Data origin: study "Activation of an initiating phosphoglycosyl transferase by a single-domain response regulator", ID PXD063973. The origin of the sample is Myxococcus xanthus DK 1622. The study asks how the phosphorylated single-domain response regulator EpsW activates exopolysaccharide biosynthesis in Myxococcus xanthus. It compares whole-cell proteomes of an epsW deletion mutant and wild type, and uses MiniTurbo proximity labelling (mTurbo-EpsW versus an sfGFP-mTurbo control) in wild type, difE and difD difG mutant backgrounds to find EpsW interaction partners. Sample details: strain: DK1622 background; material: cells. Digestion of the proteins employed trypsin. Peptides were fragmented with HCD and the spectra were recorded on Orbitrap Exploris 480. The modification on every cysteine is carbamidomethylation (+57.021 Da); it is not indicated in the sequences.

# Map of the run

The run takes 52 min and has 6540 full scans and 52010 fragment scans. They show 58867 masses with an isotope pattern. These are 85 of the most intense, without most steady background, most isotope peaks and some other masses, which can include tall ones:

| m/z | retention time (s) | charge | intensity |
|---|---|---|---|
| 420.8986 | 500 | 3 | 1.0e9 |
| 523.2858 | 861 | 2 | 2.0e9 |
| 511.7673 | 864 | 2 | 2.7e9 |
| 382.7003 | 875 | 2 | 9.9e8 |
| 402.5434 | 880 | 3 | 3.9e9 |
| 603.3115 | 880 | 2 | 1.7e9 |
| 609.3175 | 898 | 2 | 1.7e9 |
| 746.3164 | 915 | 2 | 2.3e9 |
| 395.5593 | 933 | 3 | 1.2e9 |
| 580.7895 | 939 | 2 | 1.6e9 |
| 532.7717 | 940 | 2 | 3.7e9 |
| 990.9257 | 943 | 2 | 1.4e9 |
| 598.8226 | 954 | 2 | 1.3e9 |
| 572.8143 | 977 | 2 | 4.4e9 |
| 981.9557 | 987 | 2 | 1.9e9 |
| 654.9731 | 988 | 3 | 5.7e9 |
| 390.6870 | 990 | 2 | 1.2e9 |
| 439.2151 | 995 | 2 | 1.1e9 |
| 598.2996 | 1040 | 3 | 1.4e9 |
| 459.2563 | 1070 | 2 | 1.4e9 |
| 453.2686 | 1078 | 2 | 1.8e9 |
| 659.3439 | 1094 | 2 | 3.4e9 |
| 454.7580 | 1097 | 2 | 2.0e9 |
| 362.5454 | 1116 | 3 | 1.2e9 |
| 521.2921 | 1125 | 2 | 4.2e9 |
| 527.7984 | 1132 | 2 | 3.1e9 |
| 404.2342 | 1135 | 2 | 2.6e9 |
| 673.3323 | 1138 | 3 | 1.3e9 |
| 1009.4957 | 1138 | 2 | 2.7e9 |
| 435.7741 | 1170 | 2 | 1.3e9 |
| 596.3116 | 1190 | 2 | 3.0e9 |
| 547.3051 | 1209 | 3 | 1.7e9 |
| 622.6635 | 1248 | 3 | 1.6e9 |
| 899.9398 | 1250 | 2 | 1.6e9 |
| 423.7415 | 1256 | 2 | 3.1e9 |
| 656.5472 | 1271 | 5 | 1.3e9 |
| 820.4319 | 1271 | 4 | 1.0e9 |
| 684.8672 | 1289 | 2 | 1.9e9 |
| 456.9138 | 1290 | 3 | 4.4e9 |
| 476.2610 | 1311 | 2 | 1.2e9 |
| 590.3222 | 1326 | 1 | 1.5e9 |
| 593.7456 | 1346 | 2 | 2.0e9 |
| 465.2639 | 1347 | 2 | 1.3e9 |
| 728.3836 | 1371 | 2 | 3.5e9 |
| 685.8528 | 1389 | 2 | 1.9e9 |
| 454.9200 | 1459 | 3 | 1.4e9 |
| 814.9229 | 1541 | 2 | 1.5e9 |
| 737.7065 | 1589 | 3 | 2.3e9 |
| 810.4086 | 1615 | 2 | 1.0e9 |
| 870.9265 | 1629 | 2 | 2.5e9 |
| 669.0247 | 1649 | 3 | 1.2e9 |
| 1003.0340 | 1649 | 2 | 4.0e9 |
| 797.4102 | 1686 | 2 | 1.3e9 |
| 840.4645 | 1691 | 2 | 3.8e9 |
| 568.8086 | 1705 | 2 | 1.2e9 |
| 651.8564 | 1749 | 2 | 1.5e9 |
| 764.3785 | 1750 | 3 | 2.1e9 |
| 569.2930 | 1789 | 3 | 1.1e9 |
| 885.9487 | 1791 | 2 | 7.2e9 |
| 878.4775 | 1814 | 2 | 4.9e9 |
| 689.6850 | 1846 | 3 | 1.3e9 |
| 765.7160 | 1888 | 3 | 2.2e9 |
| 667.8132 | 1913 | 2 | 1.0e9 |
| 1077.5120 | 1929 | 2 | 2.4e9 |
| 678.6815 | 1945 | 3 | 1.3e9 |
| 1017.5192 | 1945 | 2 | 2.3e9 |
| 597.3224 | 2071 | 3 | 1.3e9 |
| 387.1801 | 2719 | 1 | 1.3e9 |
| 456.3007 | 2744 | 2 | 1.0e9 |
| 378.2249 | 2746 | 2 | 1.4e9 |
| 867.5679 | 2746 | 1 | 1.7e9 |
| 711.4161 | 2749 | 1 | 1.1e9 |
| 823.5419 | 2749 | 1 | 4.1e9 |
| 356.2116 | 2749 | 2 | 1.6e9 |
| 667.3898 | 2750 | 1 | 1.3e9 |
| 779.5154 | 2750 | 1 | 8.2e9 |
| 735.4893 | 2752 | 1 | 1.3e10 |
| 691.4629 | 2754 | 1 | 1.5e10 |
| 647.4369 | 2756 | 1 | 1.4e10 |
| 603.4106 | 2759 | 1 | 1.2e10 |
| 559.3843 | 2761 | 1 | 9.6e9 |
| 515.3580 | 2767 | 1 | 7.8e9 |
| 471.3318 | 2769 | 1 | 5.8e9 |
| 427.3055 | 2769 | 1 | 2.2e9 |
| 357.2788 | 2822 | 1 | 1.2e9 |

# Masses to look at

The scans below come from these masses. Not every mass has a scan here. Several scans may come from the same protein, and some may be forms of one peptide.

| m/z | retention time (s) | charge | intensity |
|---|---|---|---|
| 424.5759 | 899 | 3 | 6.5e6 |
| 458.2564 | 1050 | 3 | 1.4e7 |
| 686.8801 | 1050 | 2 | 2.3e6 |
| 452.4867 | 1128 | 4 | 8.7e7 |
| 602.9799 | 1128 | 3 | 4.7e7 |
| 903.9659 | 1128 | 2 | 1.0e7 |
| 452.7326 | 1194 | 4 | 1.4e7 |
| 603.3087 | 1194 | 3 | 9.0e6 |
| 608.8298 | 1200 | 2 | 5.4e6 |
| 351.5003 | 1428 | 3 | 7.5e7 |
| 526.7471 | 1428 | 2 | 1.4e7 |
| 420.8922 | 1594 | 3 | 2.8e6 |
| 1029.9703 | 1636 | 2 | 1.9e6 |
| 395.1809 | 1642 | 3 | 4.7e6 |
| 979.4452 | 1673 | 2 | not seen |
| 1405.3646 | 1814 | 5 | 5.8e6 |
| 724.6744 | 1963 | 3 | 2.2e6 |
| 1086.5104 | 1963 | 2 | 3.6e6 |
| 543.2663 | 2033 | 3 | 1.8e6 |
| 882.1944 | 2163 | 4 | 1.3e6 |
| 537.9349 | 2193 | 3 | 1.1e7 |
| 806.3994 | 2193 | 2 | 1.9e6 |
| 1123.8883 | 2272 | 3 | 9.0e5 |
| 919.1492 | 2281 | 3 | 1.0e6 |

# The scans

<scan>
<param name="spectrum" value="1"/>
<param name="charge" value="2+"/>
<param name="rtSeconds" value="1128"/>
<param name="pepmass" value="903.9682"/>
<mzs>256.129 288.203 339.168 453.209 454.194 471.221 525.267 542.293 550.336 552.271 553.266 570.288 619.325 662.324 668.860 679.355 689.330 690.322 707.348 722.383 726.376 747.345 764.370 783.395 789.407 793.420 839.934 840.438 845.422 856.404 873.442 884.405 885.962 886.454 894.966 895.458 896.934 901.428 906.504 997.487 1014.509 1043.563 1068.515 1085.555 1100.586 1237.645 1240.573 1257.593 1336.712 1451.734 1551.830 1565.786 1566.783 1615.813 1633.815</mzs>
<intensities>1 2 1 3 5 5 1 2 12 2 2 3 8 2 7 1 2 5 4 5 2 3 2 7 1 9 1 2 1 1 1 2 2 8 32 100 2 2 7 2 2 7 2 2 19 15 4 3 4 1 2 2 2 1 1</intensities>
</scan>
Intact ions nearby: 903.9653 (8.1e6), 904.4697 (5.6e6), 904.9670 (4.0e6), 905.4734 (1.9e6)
Likeliest peptide: QINDVHGHLAGDYVLR
Confidence: high, 99%
From: diguanylate cyclase (MXAN_1525, Q1DC46)
Interpreted peaks: 288.203 = y2, 339.168 = b3-NH3, 453.209 = b4-H2O, 454.194 = b4-NH3, 471.221 = b4, 542.293 = a5, 550.336 = y4, 553.266 = b5-NH3, 570.288 = b5, 619.325 = y11++, 668.860 = y12++, 679.355 = a6, 689.330 = b6-H2O, 690.322 = b6-NH3, 707.348 = b6, 722.383 = y6, 726.376 = y13++, 747.345 = b7-NH3, 764.370 = b7, 783.395 = y14++, 793.420 = y7, 839.934 = y15++, 840.438 = y15++ M+1, 884.405 = b8-NH3, 894.966 = p-H2O++, 895.458 = p-NH3++, 901.428 = b8, 906.504 = y8, 997.487 = b9-NH3, 1014.509 = b9, 1043.563 = y9, 1068.515 = b10-NH3, 1085.555 = b10, 1100.586 = y10, 1237.645 = y11, 1240.573 = b12-NH3, 1257.593 = b12, 1336.712 = y12, 1451.734 = y13, 1565.786 = y14, 1566.783 = y14 M+1

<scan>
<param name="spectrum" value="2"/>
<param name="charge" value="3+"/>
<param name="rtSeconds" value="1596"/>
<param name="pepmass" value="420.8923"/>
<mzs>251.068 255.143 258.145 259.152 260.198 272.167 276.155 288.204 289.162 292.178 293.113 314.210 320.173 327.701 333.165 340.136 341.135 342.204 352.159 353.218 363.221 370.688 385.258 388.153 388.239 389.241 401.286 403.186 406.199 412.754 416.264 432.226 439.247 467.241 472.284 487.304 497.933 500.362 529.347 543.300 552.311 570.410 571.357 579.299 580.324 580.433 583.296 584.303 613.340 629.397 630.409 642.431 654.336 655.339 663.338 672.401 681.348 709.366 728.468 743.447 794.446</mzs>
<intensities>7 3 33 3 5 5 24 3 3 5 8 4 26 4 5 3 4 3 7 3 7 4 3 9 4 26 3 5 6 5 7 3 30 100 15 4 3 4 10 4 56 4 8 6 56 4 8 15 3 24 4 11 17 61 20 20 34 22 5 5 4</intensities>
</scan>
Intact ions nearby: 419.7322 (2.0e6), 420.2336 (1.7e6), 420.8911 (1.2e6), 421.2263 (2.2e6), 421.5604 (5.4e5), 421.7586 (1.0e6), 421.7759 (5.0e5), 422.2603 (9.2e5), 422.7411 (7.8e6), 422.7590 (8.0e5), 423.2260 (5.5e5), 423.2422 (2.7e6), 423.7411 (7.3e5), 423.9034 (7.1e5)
Likeliest peptide: RYFLEYLEK
Confidence: high, 99%
From: diguanylate cyclase (MXAN_1525, Q1DC46)
Interpreted peaks: 258.145 = y2-H2O, 276.155 = y2, 292.178 = a2, 293.113 = EY internal, 320.173 = b2, 389.241 = y3, 406.199 = LEY internal, 439.247 = a3, 467.241 = b3, 552.311 = y4, 580.324 = b4, 663.338 = y5-H2O, 681.348 = y5, 709.366 = b5

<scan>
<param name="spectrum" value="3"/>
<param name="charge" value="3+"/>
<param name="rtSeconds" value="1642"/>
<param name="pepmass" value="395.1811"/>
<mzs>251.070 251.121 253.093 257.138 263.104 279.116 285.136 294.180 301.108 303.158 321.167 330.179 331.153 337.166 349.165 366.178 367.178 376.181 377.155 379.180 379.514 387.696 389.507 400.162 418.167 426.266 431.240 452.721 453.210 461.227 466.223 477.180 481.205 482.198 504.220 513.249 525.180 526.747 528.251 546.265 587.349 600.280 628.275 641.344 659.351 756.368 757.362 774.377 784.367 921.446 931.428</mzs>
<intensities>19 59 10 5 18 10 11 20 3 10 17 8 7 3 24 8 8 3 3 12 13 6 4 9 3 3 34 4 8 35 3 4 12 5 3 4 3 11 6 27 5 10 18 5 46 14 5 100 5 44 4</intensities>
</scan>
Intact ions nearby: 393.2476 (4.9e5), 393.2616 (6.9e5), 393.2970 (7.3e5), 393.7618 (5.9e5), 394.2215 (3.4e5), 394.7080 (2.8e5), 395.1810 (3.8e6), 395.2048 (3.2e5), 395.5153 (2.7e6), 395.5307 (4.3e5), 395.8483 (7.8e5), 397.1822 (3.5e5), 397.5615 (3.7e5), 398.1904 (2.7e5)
Likeliest peptide: MMFDIDHFK
Confidence: high, 99%
From: diguanylate cyclase (MXAN_1525, Q1DC46)
Interpreted peaks: 251.121 = MF-CO internal, 253.093 = DH internal, 257.138 = HF-CO internal, 263.104 = FD internal, 279.116 = MF internal, 285.136 = HF internal, 294.180 = y2, 330.179 = y5++, 366.178 = IDH internal, 379.180 = y6-NH3++, 387.696 = y6++, 389.507 = p-NH3+++, 400.162 = DHF internal, 431.240 = y3, 461.227 = y7++, 481.205 = DIDH internal, 513.249 = IDHF internal, 525.180 = b4, 526.747 = y8++, 528.251 = y4-H2O, 546.265 = y4, 641.344 = y5-H2O, 659.351 = y5, 756.368 = y6-H2O, 774.377 = y6, 921.446 = y7

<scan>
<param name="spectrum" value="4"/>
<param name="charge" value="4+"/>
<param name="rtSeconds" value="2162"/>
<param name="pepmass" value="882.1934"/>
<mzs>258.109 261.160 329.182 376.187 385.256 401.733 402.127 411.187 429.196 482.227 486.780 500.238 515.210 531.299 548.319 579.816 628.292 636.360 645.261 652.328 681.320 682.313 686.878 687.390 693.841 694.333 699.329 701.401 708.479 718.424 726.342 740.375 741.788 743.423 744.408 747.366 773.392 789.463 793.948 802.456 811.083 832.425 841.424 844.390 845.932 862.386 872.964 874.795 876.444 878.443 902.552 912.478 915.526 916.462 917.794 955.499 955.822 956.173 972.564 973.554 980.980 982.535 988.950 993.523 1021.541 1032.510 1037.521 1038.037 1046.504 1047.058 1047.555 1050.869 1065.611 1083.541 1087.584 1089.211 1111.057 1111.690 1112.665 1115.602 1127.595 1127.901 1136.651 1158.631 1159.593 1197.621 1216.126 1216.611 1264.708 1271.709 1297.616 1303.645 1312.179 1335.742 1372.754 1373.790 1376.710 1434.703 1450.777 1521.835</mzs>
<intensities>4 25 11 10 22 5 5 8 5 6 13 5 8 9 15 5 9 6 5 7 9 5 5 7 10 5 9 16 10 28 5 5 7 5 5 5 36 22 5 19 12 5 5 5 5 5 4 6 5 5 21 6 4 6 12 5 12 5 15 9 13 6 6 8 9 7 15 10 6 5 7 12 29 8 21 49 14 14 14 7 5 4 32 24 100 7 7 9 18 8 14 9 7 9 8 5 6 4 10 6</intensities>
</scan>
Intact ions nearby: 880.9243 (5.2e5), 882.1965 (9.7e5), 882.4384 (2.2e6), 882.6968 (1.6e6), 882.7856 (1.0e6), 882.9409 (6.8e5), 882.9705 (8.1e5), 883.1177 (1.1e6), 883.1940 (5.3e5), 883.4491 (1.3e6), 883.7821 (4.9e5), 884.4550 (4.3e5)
Likeliest peptide: FLDGDNIETQYHETIYTLTIADGLTGINNKR
Confidence: high, 99%
From: diguanylate cyclase (MXAN_1525, Q1DC46)
Interpreted peaks: 261.160 = b2, 329.182 = GLTG internal, 376.187 = b3, 401.733 = y7++, 402.127 = DGDN internal, 486.780 = y9++, 531.299 = y4, 579.816 = y11++, 636.360 = y12++, 645.261 = b6-NH3, 686.878 = y13++, 701.401 = y6, 743.423 = y14++, 793.948 = y15++, 802.456 = y7, 874.795 = y23+++, 915.526 = y8, 917.794 = y24+++, 955.499 = y25+++, 972.564 = y9, 973.554 = y18-H2O++, 982.535 = y18++, 993.523 = y26+++, 1047.058 = y19++, 1047.555 = y19++ M+1, 1050.869 = y28+++, 1087.584 = y10, 1089.211 = y29+++, 1115.602 = y20++, 1158.631 = y11, 1271.709 = y12, 1297.616 = b23-NH3++, 1372.754 = y13
Apparently also in the isolation window: ELADAQAYLAGLYPLR (2+), giving 385.256 = y3, 429.196 = b4, 500.238 = b5, 548.319 = y4, 628.292 = b6, 699.329 = b7, 718.424 = y6, 789.463 = y7, 902.552 = y8, 1065.611 = y9, 1136.651 = y10, 1264.708 = y11, 1335.742 = y12, 1450.777 = y13

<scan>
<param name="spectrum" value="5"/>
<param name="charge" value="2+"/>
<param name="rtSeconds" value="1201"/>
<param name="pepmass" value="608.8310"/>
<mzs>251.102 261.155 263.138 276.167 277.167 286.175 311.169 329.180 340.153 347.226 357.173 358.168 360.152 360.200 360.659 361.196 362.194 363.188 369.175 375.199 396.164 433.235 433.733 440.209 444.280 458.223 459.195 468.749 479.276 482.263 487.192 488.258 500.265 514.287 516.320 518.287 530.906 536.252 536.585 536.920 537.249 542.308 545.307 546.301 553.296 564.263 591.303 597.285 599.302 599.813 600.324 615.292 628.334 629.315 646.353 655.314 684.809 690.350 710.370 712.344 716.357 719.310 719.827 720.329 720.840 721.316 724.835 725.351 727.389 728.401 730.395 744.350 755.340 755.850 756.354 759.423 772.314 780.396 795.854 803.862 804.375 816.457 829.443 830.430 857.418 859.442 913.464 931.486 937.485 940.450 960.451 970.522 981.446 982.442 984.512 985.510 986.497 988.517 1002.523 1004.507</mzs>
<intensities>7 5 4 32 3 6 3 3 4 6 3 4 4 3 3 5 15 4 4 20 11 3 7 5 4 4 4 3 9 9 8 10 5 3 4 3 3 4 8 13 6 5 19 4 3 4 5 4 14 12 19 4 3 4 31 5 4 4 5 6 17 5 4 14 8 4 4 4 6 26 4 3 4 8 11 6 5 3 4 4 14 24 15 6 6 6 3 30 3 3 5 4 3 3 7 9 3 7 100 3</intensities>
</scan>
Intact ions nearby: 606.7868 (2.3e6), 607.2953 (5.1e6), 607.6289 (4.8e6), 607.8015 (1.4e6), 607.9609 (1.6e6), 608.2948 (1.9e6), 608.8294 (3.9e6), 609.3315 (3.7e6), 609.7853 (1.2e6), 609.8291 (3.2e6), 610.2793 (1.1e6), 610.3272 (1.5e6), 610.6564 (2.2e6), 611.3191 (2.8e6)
Likeliest peptide: TIADGLTGINNK
Confidence: high, 99%
From: diguanylate cyclase (MXAN_1525, Q1DC46)
Interpreted peaks: 261.155 = y2, 286.175 = b3, 329.180 = GLTG internal, 358.168 = y3-NH3, 375.199 = y3, 440.209 = b5-H2O, 458.223 = b5, 545.307 = y5, 553.296 = b6-H2O, 600.324 = p-NH3++, 628.334 = y6-H2O, 629.315 = y6-NH3, 646.353 = y6, 816.457 = y8, 913.464 = y9-H2O, 931.486 = y9, 984.512 = y10-H2O, 985.510 = y10-NH3, 1002.523 = y10

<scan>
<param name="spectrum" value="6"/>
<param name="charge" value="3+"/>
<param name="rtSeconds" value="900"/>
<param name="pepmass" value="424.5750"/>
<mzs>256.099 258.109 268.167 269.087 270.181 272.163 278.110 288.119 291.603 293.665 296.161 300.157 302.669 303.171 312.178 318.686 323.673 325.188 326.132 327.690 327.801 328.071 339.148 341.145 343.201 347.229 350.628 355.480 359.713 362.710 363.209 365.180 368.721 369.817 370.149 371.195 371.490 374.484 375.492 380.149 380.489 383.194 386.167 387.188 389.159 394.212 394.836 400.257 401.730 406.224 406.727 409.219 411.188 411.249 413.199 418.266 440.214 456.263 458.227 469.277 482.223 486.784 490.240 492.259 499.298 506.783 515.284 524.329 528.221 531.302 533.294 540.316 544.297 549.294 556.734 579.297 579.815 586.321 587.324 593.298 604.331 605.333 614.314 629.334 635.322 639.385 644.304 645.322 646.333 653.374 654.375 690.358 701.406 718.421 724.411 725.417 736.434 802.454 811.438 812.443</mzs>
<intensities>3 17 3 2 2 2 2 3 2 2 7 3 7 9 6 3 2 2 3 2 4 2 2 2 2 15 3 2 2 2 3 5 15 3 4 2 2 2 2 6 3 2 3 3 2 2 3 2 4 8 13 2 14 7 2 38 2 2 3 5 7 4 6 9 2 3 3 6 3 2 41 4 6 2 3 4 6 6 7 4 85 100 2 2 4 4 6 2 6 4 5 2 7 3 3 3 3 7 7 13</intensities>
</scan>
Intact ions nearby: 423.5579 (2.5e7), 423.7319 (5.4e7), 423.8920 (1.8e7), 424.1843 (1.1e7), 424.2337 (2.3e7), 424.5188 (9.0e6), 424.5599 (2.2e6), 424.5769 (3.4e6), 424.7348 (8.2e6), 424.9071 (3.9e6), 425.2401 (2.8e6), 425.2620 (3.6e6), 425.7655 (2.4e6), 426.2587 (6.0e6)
Against scan 4, the neutral mass is about 2254.04 Da lighter. Shared peaks include scan 4's y4, y6, y7, y7++, y9++ and y11++.
Likeliest peptide: IADGLTGINNKR
Confidence: low, 60%
From: diguanylate cyclase (MXAN_1525, Q1DC46), if the peptide is right
Interpreted peaks: 272.163 = a3, 300.157 = b3, 401.730 = y7++, 486.784 = y9++, 531.302 = y4, 544.297 = y10++, 549.294 = b11++, 579.815 = y11++, 701.406 = y6, 802.454 = y7

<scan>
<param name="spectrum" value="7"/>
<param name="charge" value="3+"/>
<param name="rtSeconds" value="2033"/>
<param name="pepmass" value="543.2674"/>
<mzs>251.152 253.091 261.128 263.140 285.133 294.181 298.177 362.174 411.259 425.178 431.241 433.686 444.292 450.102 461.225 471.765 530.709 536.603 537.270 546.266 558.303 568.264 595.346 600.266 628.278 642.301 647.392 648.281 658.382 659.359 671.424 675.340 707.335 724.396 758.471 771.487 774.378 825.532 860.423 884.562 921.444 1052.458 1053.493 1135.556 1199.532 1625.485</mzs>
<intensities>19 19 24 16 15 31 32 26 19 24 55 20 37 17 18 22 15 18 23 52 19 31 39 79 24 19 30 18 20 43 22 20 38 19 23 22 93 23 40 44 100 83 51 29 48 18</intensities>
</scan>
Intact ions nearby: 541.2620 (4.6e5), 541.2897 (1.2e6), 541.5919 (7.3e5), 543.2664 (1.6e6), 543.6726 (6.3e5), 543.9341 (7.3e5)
Compared with scan 3, the neutral mass is about 444.26 Da heavier. Recurring here: scan 3's y2, y3, y4, y5, y6, y7 and y7++.
Likeliest peptide: TLTLMM(+15.99)FDIDHFK
Confidence: low, 55%
Close rivals: TLTLM(+15.99)MFDIDHFK (low, 40%)
Positional isomers that this scan does not fully resolve.
From: diguanylate cyclase (MXAN_1525, Q1DC46)
Interpreted peaks for the leading candidate: 253.091 = DH internal, 285.133 = HF internal, 294.181 = y2, 298.177 = b3-H2O, 411.259 = b4-H2O, 431.241 = y3, 461.225 = y7++, 537.270 = p-H2O+++, 546.266 = y4, 568.264 = y9-CH4SO++, 600.266 = y9++, 648.281 = y10-NH3++, 659.359 = y5, 707.335 = b6, 774.378 = y6, 921.444 = y7, 1199.532 = y9

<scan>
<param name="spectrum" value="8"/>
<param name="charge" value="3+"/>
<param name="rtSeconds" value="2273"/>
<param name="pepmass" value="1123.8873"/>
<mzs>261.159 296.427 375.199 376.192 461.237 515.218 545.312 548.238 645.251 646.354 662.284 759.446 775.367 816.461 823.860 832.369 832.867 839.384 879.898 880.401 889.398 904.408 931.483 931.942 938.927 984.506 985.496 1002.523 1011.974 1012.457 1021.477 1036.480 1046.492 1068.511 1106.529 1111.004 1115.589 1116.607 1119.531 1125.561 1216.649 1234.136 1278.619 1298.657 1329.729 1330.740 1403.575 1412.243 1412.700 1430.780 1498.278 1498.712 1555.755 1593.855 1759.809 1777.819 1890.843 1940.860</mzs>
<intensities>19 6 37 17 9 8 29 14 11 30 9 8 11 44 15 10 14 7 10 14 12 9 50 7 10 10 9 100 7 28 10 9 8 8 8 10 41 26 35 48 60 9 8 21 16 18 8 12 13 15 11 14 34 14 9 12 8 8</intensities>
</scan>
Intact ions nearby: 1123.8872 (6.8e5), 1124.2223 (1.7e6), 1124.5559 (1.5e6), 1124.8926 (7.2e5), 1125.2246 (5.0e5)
Compared with scan 4, the neutral mass is about 156.10 Da lighter. Recurring here: that scan's b2 and b3. Moved by the same mass: that scan's y4 to 375.199 (y3 here), y7 to 646.354 (y6 here), y9 to 816.461 (y8 here), y10 to 931.483 (y9 here), y11 to 1002.523 (y10 here).
Likeliest peptide: FLDGDNIETQYHETIYTLTIADGLTGINNK
Confidence: high, 99%
From: diguanylate cyclase (MXAN_1525, Q1DC46)
Interpreted peaks: 261.159 = b2, 375.199 = y3, 376.192 = b3, 545.312 = y5, 548.238 = b5, 645.251 = b6-NH3, 646.354 = y6, 662.284 = b6, 759.446 = y7, 775.367 = b7, 816.461 = y8, 823.860 = b14-NH3++, 832.369 = b14++, 832.867 = b14++ M+1, 879.898 = b15-H2O++, 880.401 = b15-NH3++, 904.408 = b8, 931.483 = y9, 984.506 = y10-H2O, 985.496 = y10-NH3, 1002.523 = y10, 1011.974 = b17-H2O++, 1012.457 = b17-NH3++, 1068.511 = b18-H2O++, 1115.589 = y11, 1119.531 = b19-NH3++, 1216.649 = y12, 1329.729 = y13, 1330.740 = y13 M+1, 1430.780 = y14, 1593.855 = y15, 1759.809 = b15-NH3

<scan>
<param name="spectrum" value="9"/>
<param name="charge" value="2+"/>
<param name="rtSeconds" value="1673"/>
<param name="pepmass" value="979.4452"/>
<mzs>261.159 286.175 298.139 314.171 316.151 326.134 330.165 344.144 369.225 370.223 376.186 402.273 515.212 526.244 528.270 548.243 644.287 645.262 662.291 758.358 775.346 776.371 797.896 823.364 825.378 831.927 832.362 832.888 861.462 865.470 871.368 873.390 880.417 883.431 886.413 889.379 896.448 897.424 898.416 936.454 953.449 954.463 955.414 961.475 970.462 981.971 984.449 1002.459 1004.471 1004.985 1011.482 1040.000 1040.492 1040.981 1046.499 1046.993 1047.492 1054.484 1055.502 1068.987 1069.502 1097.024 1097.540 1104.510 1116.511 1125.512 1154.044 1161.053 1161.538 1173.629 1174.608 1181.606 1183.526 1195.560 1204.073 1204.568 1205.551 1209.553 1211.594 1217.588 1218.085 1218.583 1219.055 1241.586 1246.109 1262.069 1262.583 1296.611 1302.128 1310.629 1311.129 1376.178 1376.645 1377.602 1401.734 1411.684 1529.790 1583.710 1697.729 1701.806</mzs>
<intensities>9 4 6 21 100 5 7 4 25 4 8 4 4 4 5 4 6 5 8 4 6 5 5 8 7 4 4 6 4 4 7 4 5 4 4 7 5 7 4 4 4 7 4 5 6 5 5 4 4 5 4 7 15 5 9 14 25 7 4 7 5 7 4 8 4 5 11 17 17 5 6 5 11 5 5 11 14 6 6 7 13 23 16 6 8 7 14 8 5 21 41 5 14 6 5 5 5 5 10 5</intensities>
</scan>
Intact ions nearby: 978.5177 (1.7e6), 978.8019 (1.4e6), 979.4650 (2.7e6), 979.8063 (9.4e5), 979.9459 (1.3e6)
Against scan 8, the neutral mass is about 1411.76 Da lighter. Shared peaks include scan 8's b2, b3 and b14++.
Likeliest peptide: FLDGDNIETQYHETIY
Confidence: fairly high, 90%
From: diguanylate cyclase (MXAN_1525, Q1DC46)
Interpreted peaks: 261.159 = b2, 376.186 = b3, 823.364 = b14-H2O++, 825.378 = y6, 832.362 = b14++, 1054.484 = y8, 1183.526 = y9, 1296.611 = y10, 1697.729 = y14

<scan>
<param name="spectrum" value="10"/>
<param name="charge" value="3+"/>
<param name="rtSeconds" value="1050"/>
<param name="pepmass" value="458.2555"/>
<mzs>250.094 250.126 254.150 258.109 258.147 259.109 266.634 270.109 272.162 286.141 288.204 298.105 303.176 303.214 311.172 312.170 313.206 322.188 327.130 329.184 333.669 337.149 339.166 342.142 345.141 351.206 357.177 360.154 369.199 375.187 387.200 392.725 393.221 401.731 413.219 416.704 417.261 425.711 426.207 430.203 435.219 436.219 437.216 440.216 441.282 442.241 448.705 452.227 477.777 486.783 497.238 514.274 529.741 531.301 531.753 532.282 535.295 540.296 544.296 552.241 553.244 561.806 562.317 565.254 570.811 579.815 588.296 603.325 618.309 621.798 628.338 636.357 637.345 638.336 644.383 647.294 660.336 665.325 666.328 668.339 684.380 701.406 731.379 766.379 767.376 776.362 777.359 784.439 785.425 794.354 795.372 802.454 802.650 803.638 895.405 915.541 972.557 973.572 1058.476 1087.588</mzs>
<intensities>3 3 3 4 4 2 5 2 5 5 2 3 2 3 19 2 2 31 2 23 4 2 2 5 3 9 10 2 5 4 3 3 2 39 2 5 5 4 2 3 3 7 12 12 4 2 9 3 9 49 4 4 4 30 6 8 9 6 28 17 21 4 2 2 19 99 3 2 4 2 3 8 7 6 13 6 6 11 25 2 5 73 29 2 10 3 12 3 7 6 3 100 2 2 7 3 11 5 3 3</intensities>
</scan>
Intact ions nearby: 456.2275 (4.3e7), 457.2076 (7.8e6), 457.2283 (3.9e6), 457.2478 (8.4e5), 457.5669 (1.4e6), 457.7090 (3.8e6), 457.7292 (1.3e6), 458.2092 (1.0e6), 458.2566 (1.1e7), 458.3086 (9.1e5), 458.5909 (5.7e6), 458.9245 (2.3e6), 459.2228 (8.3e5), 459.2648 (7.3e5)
Against scan 5, the neutral mass is about 156.10 Da heavier. Shifted by that mass: that scan's y2 to 417.261 (y3 here), y3 to 531.301 (y4 here), y5 to 701.406 (y6 here), y6 to 802.454 (y7 here), y8 to 972.557 (y9 here).
Likeliest peptide: TIADGLTGINNKR
Confidence: high, 99%
From: diguanylate cyclase (MXAN_1525, Q1DC46)
Interpreted peaks: 254.150 = GLT-H2O internal, 272.162 = GLT internal, 286.141 = DGL internal, 303.214 = y2, 329.184 = GLTG internal, 351.206 = y6++, 357.177 = IADG internal, 392.725 = y7-H2O++, 393.221 = y7-NH3++, 401.731 = y7++, 417.261 = y3, 440.216 = b5-H2O, 477.777 = y9-H2O++, 486.783 = y9++, 514.274 = y4-NH3, 531.301 = y4, 535.295 = y10-H2O++, 544.296 = y10++, 570.811 = y11-H2O++, 579.815 = y11++, 636.357 = y12++, 644.383 = y5, 684.380 = y6-NH3, 701.406 = y6, 784.439 = y7-H2O, 785.425 = y7-NH3, 802.454 = y7, 915.541 = y8, 972.557 = y9, 1087.588 = y10

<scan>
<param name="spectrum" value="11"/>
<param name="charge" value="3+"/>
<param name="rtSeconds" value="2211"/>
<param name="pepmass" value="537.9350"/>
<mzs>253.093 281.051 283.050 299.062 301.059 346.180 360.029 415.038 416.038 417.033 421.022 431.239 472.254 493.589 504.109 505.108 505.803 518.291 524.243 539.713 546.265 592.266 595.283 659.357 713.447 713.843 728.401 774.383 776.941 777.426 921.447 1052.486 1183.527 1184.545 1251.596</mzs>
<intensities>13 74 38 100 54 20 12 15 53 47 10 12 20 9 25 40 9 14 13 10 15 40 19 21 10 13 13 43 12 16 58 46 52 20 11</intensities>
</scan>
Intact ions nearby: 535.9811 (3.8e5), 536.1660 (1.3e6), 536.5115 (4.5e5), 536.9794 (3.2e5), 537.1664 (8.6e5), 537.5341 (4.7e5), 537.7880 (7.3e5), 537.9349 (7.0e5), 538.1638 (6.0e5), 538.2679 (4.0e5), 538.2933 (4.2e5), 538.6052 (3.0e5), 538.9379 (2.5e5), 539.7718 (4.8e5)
Relative to scan 3, this peptide measures about 428.26 Da heavier. The peaks in common include that scan's y3, y4, y5, y6 and y7.
Likeliest peptide: TLTLMMFDIDHFK
Confidence: high, 99%
From: diguanylate cyclase (MXAN_1525, Q1DC46)
Interpreted peaks: 346.180 = TLM internal, 431.239 = y3, 546.265 = y4, 592.266 = y9++, 659.357 = y5, 774.383 = y6, 921.447 = y7, 1052.486 = y8, 1183.527 = y9

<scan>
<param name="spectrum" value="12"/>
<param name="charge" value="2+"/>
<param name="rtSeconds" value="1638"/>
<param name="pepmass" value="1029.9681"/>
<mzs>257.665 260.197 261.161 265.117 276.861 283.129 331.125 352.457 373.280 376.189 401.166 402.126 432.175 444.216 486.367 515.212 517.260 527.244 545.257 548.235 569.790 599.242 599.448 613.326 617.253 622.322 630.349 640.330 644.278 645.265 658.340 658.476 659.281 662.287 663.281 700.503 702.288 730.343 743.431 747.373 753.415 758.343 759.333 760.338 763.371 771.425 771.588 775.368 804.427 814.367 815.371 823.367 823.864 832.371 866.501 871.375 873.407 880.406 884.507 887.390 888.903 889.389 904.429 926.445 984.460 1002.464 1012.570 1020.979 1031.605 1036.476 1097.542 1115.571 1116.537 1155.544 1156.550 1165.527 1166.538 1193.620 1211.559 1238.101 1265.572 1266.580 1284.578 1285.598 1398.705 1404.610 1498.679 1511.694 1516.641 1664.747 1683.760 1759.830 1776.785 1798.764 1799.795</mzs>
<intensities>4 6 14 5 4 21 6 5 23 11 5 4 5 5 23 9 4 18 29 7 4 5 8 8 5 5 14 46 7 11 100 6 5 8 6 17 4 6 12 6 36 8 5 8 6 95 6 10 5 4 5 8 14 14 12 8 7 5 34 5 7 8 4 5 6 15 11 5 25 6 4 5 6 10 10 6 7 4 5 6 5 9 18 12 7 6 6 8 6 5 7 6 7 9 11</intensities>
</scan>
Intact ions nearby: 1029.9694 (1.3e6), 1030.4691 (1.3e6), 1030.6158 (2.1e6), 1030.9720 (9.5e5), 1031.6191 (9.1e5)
Compared with scan 9, the neutral mass is about 101.05 Da heavier. Recurring here: scan 9's b2, b3 and b14++. Shifted by that mass: scan 9's y8 to 1155.544 (y9 here), y9 to 1284.578 (y10 here), y14 to 1798.764 (y15 here).
Likeliest peptide: FLDGDNIETQYHETIYT
Confidence: high, 99%
From: diguanylate cyclase (MXAN_1525, Q1DC46)
Interpreted peaks: 261.161 = b2, 265.117 = y2-H2O, 283.129 = y2, 376.189 = b3, 401.166 = LDGD internal, 402.126 = DGDN internal, 548.235 = b5, 644.278 = b6-H2O, 662.287 = b6, 747.373 = a7, 758.343 = b7-NH3, 763.371 = y6, 775.368 = b7, 823.367 = b14-H2O++, 823.864 = b14-NH3++, 832.371 = b14++, 880.406 = b15-NH3++, 887.390 = b8-NH3, 888.903 = b15++, 1020.979 = p-H2O++, 1036.476 = y8-H2O, 1155.544 = y9, 1156.550 = y9 M+1, 1266.580 = y10-H2O, 1284.578 = y10, 1511.694 = y12, 1683.760 = y14, 1776.785 = b15, 1798.764 = y15

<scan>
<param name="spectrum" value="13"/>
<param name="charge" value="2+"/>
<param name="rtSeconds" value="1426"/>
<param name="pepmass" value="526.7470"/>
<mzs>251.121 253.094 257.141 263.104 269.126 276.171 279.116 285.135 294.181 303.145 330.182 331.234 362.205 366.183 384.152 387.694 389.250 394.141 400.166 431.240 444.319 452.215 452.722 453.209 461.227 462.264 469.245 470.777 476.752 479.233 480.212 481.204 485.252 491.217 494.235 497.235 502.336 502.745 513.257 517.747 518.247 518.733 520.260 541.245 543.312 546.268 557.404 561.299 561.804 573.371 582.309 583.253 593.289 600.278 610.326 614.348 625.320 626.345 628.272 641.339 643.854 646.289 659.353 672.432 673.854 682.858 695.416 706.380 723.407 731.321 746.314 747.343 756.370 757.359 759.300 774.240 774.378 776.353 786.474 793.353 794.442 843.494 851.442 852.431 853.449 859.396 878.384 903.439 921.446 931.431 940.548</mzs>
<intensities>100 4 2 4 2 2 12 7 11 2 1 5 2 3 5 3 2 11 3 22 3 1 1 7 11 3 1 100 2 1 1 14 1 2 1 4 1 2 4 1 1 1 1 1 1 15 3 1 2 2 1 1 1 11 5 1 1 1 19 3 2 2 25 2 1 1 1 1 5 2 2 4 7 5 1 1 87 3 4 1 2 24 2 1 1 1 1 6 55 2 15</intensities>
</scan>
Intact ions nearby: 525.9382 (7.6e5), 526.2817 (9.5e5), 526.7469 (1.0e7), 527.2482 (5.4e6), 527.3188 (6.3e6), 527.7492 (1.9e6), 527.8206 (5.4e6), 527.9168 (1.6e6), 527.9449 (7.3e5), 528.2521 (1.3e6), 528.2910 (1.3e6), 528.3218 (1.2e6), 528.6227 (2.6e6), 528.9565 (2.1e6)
Compared with scan 3, the neutral mass is about 131.04 Da lighter. Recurring here: that scan's y3, y4, y5, y5++, y6, y6++, y7 and y7++. Moved by the same mass: scan 3's b4 to 394.141 (b3 here).
Likeliest peptide: MFDIDHFK
Confidence: high, 99%
From: diguanylate cyclase (MXAN_1525, Q1DC46)
Interpreted peaks: 251.121 = a2, 253.094 = DH internal, 257.141 = HF-CO internal, 263.104 = FD internal, 276.171 = y2-H2O, 279.116 = b2, 285.135 = HF internal, 294.181 = y2, 330.182 = y5++, 387.694 = y6++, 394.141 = b3, 431.240 = y3, 461.227 = y7++, 481.204 = DIDH internal, 491.217 = FDID internal, 517.747 = p-H2O++, 518.247 = p-H2O++ M+1, 546.268 = y4, 641.339 = y5-H2O, 659.353 = y5, 756.370 = y6-H2O, 757.359 = y6-NH3, 774.378 = y6, 903.439 = y7-H2O, 921.446 = y7

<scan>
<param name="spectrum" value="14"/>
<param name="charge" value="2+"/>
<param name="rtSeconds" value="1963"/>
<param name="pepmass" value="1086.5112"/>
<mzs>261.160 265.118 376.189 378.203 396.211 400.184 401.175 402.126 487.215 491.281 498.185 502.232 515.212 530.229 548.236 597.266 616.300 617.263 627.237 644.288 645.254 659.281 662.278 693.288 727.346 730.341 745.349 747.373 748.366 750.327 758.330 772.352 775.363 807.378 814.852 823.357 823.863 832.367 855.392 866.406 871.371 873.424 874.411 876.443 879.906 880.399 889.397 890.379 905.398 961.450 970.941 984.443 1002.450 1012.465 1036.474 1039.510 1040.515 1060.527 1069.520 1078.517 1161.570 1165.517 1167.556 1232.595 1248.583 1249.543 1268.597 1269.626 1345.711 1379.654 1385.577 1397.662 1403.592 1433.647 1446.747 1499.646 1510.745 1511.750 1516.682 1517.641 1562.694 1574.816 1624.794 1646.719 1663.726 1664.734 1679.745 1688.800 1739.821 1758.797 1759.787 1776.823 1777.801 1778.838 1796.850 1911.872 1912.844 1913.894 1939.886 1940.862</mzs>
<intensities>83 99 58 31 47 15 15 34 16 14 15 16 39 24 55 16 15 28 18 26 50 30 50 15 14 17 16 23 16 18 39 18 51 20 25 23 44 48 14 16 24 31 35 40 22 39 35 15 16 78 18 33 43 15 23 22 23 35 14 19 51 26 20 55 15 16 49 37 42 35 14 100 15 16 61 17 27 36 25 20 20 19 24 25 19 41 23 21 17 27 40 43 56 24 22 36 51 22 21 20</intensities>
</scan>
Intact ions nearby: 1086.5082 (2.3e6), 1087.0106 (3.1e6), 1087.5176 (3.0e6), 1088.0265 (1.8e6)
Compared with scan 12, the neutral mass is about 113.09 Da heavier. The peaks in common include scan 12's b2, b3, b5, b6, b7, b14++ and b15. Shifted by that mass: scan 12's y2 to 396.211 (y3 here), y6 to 876.443 (y7 here), y10 to 1397.662 (y11 here), y12 to 1624.794 (y13 here), y14 to 1796.850 (y15 here).
Likeliest peptide: FLDGDNIETQYHETIYTL
Confidence: high, 99%
From: diguanylate cyclase (MXAN_1525, Q1DC46)
Interpreted peaks: 261.160 = b2, 265.118 = YT internal, 376.189 = b3, 378.203 = y3-H2O, 396.211 = y3, 400.184 = GDNI internal, 402.126 = DGDN internal, 491.281 = y4-H2O, 530.229 = b5-H2O, 548.236 = b5, 645.254 = b6-NH3, 662.278 = b6, 747.373 = y12-NH3++, 758.330 = b7-NH3, 775.363 = b7, 823.357 = b14-H2O++, 823.863 = b14-NH3++, 832.367 = b14++, 876.443 = y7, 879.906 = b15-H2O++, 880.399 = b15-NH3++, 961.450 = b16-H2O++, 1012.465 = b17-NH3++, 1039.510 = y8, 1040.515 = y8 M+1, 1167.556 = y9, 1268.597 = y10, 1379.654 = y11-H2O, 1397.662 = y11, 1433.647 = b12, 1510.745 = y12, 1511.750 = y12 M+1, 1562.694 = b13, 1624.794 = y13, 1646.719 = b14-NH3, 1663.726 = b14, 1739.821 = y14, 1758.797 = b15-H2O, 1759.787 = b15-NH3, 1776.823 = b15, 1778.838 = y15-H2O, 1796.850 = y15, 1911.872 = y16, 1939.886 = b16

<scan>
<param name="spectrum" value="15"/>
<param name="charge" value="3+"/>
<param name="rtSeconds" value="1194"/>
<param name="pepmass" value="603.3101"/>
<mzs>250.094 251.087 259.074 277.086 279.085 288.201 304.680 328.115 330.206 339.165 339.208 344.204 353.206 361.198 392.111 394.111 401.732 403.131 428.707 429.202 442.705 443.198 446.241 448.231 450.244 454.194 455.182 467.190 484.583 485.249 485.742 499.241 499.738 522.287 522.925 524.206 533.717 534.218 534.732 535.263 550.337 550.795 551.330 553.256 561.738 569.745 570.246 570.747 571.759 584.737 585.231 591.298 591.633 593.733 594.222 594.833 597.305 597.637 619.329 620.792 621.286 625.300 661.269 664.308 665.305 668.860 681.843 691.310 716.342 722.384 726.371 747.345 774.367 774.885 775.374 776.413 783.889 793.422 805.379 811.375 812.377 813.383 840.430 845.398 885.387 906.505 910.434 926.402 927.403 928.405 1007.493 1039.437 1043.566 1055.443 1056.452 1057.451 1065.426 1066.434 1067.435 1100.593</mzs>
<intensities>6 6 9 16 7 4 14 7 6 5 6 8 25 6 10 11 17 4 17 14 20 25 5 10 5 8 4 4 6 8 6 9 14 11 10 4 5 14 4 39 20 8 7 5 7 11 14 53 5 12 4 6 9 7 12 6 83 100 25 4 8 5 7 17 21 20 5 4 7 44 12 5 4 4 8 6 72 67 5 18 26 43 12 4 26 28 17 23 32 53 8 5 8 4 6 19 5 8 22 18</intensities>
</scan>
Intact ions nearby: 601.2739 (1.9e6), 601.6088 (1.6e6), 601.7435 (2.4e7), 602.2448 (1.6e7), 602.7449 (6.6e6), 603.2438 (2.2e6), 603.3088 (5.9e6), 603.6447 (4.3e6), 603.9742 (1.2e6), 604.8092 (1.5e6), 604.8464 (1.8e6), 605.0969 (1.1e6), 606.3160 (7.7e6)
Compared with scan 1, the neutral mass is about 0.99 Da heavier. The peaks in common include that scan's y6, y7, y8, y9, y10, y11++, y12++ and y13++. Moved by the same mass, divided by the ion's charge: scan 1's y14++ to 783.889, y15++ to 840.430.
Likeliest peptide: QIN(+0.98)DVHGHLAGDYVLR
Confidence: high, 99%
From: diguanylate cyclase (MXAN_1525, Q1DC46)
Interpreted peaks: 288.201 = y2, 339.165 = b3-H2O, 442.705 = b8-H2O++, 443.198 = b8-NH3++, 454.194 = b4-H2O, 455.182 = b4-NH3, 467.190 = N(+0.98)DVH internal, 484.583 = y13+++, 499.241 = b9-H2O++, 499.738 = b9-NH3++, 522.287 = y9++, 522.925 = y14+++, 535.263 = b10-NH3++, 550.337 = y4, 550.795 = y10++, 553.256 = b5-H2O, 597.305 = p-H2O+++, 597.637 = p-NH3+++, 619.329 = y11++, 620.792 = b12-H2O++, 621.286 = b12-NH3++, 668.860 = y12++, 691.310 = b6-NH3, 722.384 = y6, 726.371 = y13++, 747.345 = b7-H2O, 774.885 = y14-H2O++, 775.374 = y14-NH3++, 783.889 = y14++, 793.422 = y7, 840.430 = y15++, 885.387 = b8-NH3, 906.505 = y8, 1043.566 = y9, 1100.593 = y10

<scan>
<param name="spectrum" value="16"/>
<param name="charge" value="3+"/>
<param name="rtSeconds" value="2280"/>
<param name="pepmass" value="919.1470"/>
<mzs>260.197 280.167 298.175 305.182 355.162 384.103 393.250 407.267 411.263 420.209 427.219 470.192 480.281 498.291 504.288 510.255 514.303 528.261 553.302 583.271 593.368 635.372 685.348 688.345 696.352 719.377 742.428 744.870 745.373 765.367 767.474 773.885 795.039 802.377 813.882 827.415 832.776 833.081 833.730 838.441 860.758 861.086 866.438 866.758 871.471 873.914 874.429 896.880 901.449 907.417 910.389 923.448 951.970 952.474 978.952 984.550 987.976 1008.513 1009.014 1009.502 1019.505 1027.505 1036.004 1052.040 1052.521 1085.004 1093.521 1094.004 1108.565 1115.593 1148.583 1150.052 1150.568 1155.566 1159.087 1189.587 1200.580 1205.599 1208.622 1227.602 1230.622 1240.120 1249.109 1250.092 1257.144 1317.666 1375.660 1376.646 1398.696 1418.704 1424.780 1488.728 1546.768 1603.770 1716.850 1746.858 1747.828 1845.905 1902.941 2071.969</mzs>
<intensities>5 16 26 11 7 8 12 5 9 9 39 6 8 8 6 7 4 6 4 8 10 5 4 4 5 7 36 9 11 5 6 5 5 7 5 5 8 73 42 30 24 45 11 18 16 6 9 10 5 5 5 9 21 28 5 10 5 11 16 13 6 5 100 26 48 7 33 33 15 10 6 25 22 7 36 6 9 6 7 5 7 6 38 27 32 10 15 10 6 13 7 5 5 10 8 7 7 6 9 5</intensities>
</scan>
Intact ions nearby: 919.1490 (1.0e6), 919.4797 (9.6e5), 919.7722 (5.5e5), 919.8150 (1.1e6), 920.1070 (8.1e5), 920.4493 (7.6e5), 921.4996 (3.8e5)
Likeliest peptide: EIPVTISIGVAEQTSDMLEPTHFIK
Confidence: high, 99%
From: diguanylate cyclase (MXAN_1525, Q1DC46)
Interpreted peaks: 260.197 = y2, 280.167 = PVT-H2O internal, 298.175 = PVT internal, 407.267 = y3, 411.263 = IPVT internal, 498.291 = PVTIS internal, 635.372 = b6-H2O, 742.428 = y6, 765.367 = y13-NH3++, 773.885 = y13++, 838.441 = y23+++, 871.471 = y7, 873.914 = y15++, 923.448 = y16++, 951.970 = y17++, 952.474 = y17++ M+1, 984.550 = y8, 1008.513 = y18++, 1009.014 = y18++ M+1, 1052.040 = y19++, 1108.565 = y20++, 1115.593 = y9, 1150.568 = y21-NH3++, 1159.087 = y21++, 1208.622 = y22++, 1230.622 = y10, 1240.120 = b23-NH3++, 1257.144 = y23++, 1317.666 = y11, 1418.704 = y12, 1546.768 = y13, 1746.858 = y15, 1845.905 = y16, 1902.941 = y17

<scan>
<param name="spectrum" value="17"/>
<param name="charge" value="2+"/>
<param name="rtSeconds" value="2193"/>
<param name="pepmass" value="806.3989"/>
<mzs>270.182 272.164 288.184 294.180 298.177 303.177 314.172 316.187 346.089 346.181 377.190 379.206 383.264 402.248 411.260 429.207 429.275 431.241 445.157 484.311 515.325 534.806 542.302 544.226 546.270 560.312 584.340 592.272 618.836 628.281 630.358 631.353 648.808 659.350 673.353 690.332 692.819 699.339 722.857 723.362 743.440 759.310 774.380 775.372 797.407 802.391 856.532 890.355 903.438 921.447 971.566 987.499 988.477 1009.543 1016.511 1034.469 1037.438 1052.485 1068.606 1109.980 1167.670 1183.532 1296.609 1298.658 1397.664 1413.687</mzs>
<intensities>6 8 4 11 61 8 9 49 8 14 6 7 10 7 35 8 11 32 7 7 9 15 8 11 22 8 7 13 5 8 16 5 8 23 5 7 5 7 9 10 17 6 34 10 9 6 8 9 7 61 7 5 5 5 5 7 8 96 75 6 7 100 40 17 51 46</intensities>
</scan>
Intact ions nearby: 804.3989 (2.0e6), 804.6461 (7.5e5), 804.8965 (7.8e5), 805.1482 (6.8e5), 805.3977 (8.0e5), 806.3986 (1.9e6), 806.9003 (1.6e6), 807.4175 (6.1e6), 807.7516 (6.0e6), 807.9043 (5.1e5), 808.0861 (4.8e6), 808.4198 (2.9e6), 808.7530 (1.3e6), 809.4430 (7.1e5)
The same neutral mass as scan 11, at another charge and at about the same time. The peaks in common include that scan's y3, y4, y5, y6, y7, y8, y9 and y9++.
Likeliest peptide: TLTLMMFDIDHFK
Confidence: high, 99%
From: diguanylate cyclase (MXAN_1525, Q1DC46)
Interpreted peaks: 294.180 = y2, 298.177 = b3-H2O, 316.187 = b3, 346.181 = TLM internal, 411.260 = b4-H2O, 429.275 = b4, 431.241 = y3, 542.302 = b5-H2O, 546.270 = y4, 560.312 = b5, 592.272 = y9++, 648.808 = y10++, 659.350 = y5, 673.353 = b6-H2O, 690.332 = y11-H2O++, 699.339 = y11++, 774.380 = y6, 797.407 = p-H2O++, 903.438 = y7-H2O, 921.447 = y7, 1034.469 = y8-H2O, 1052.485 = y8, 1183.532 = y9, 1296.609 = y10, 1397.664 = y11

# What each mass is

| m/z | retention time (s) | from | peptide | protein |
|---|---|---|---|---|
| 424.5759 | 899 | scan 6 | IADGLTGINNKR (uncertain) | diguanylate cyclase (Q1DC46), if the peptide is right |
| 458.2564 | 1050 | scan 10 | TIADGLTGINNKR | diguanylate cyclase (Q1DC46) |
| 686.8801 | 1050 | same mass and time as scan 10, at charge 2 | TIADGLTGINNKR | diguanylate cyclase (Q1DC46) |
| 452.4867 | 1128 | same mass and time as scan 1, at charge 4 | QINDVHGHLAGDYVLR | diguanylate cyclase (Q1DC46) |
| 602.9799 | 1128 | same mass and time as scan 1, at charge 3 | QINDVHGHLAGDYVLR | diguanylate cyclase (Q1DC46) |
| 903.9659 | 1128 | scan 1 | QINDVHGHLAGDYVLR | diguanylate cyclase (Q1DC46) |
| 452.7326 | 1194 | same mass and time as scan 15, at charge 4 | QIN(+0.98)DVHGHLAGDYVLR | diguanylate cyclase (Q1DC46) |
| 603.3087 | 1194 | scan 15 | QIN(+0.98)DVHGHLAGDYVLR | diguanylate cyclase (Q1DC46) |
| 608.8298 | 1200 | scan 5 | TIADGLTGINNK | diguanylate cyclase (Q1DC46) |
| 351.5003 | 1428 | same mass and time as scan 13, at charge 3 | MFDIDHFK | diguanylate cyclase (Q1DC46) |
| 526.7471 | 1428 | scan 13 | MFDIDHFK | diguanylate cyclase (Q1DC46) |
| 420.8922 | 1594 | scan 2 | RYFLEYLEK | diguanylate cyclase (Q1DC46) |
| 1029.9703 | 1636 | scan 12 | FLDGDNIETQYHETIYT | diguanylate cyclase (Q1DC46) |
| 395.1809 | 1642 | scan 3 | MMFDIDHFK | diguanylate cyclase (Q1DC46) |
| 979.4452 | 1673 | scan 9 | FLDGDNIETQYHETIY | diguanylate cyclase (Q1DC46) |
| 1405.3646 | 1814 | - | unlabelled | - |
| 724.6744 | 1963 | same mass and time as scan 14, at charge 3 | FLDGDNIETQYHETIYTL | diguanylate cyclase (Q1DC46) |
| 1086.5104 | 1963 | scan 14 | FLDGDNIETQYHETIYTL | diguanylate cyclase (Q1DC46) |
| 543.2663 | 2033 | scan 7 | TLTLMM(+15.99)FDIDHFK (site uncertain) | diguanylate cyclase (Q1DC46) |
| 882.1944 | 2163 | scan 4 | FLDGDNIETQYHETIYTLTIADGLTGINNKR | diguanylate cyclase (Q1DC46) |
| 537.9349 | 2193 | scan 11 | TLTLMMFDIDHFK | diguanylate cyclase (Q1DC46) |
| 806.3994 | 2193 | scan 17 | TLTLMMFDIDHFK | diguanylate cyclase (Q1DC46) |
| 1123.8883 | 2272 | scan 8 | FLDGDNIETQYHETIYTLTIADGLTGINNK | diguanylate cyclase (Q1DC46) |
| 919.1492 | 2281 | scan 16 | EIPVTISIGVAEQTSDMLEPTHFIK | diguanylate cyclase (Q1DC46) |

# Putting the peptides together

- Scans 1, 2, 3, 4, 5, 7, 8, 9, 10, 11, 12, 13, 14, 15, 16 and 17: 13 peptides of diguanylate cyclase (MXAN_1525, Q1DC46). These scans cover residues 176-214, 225-253 and 311-335 of its 354 residues. Scan 6 may belong here too.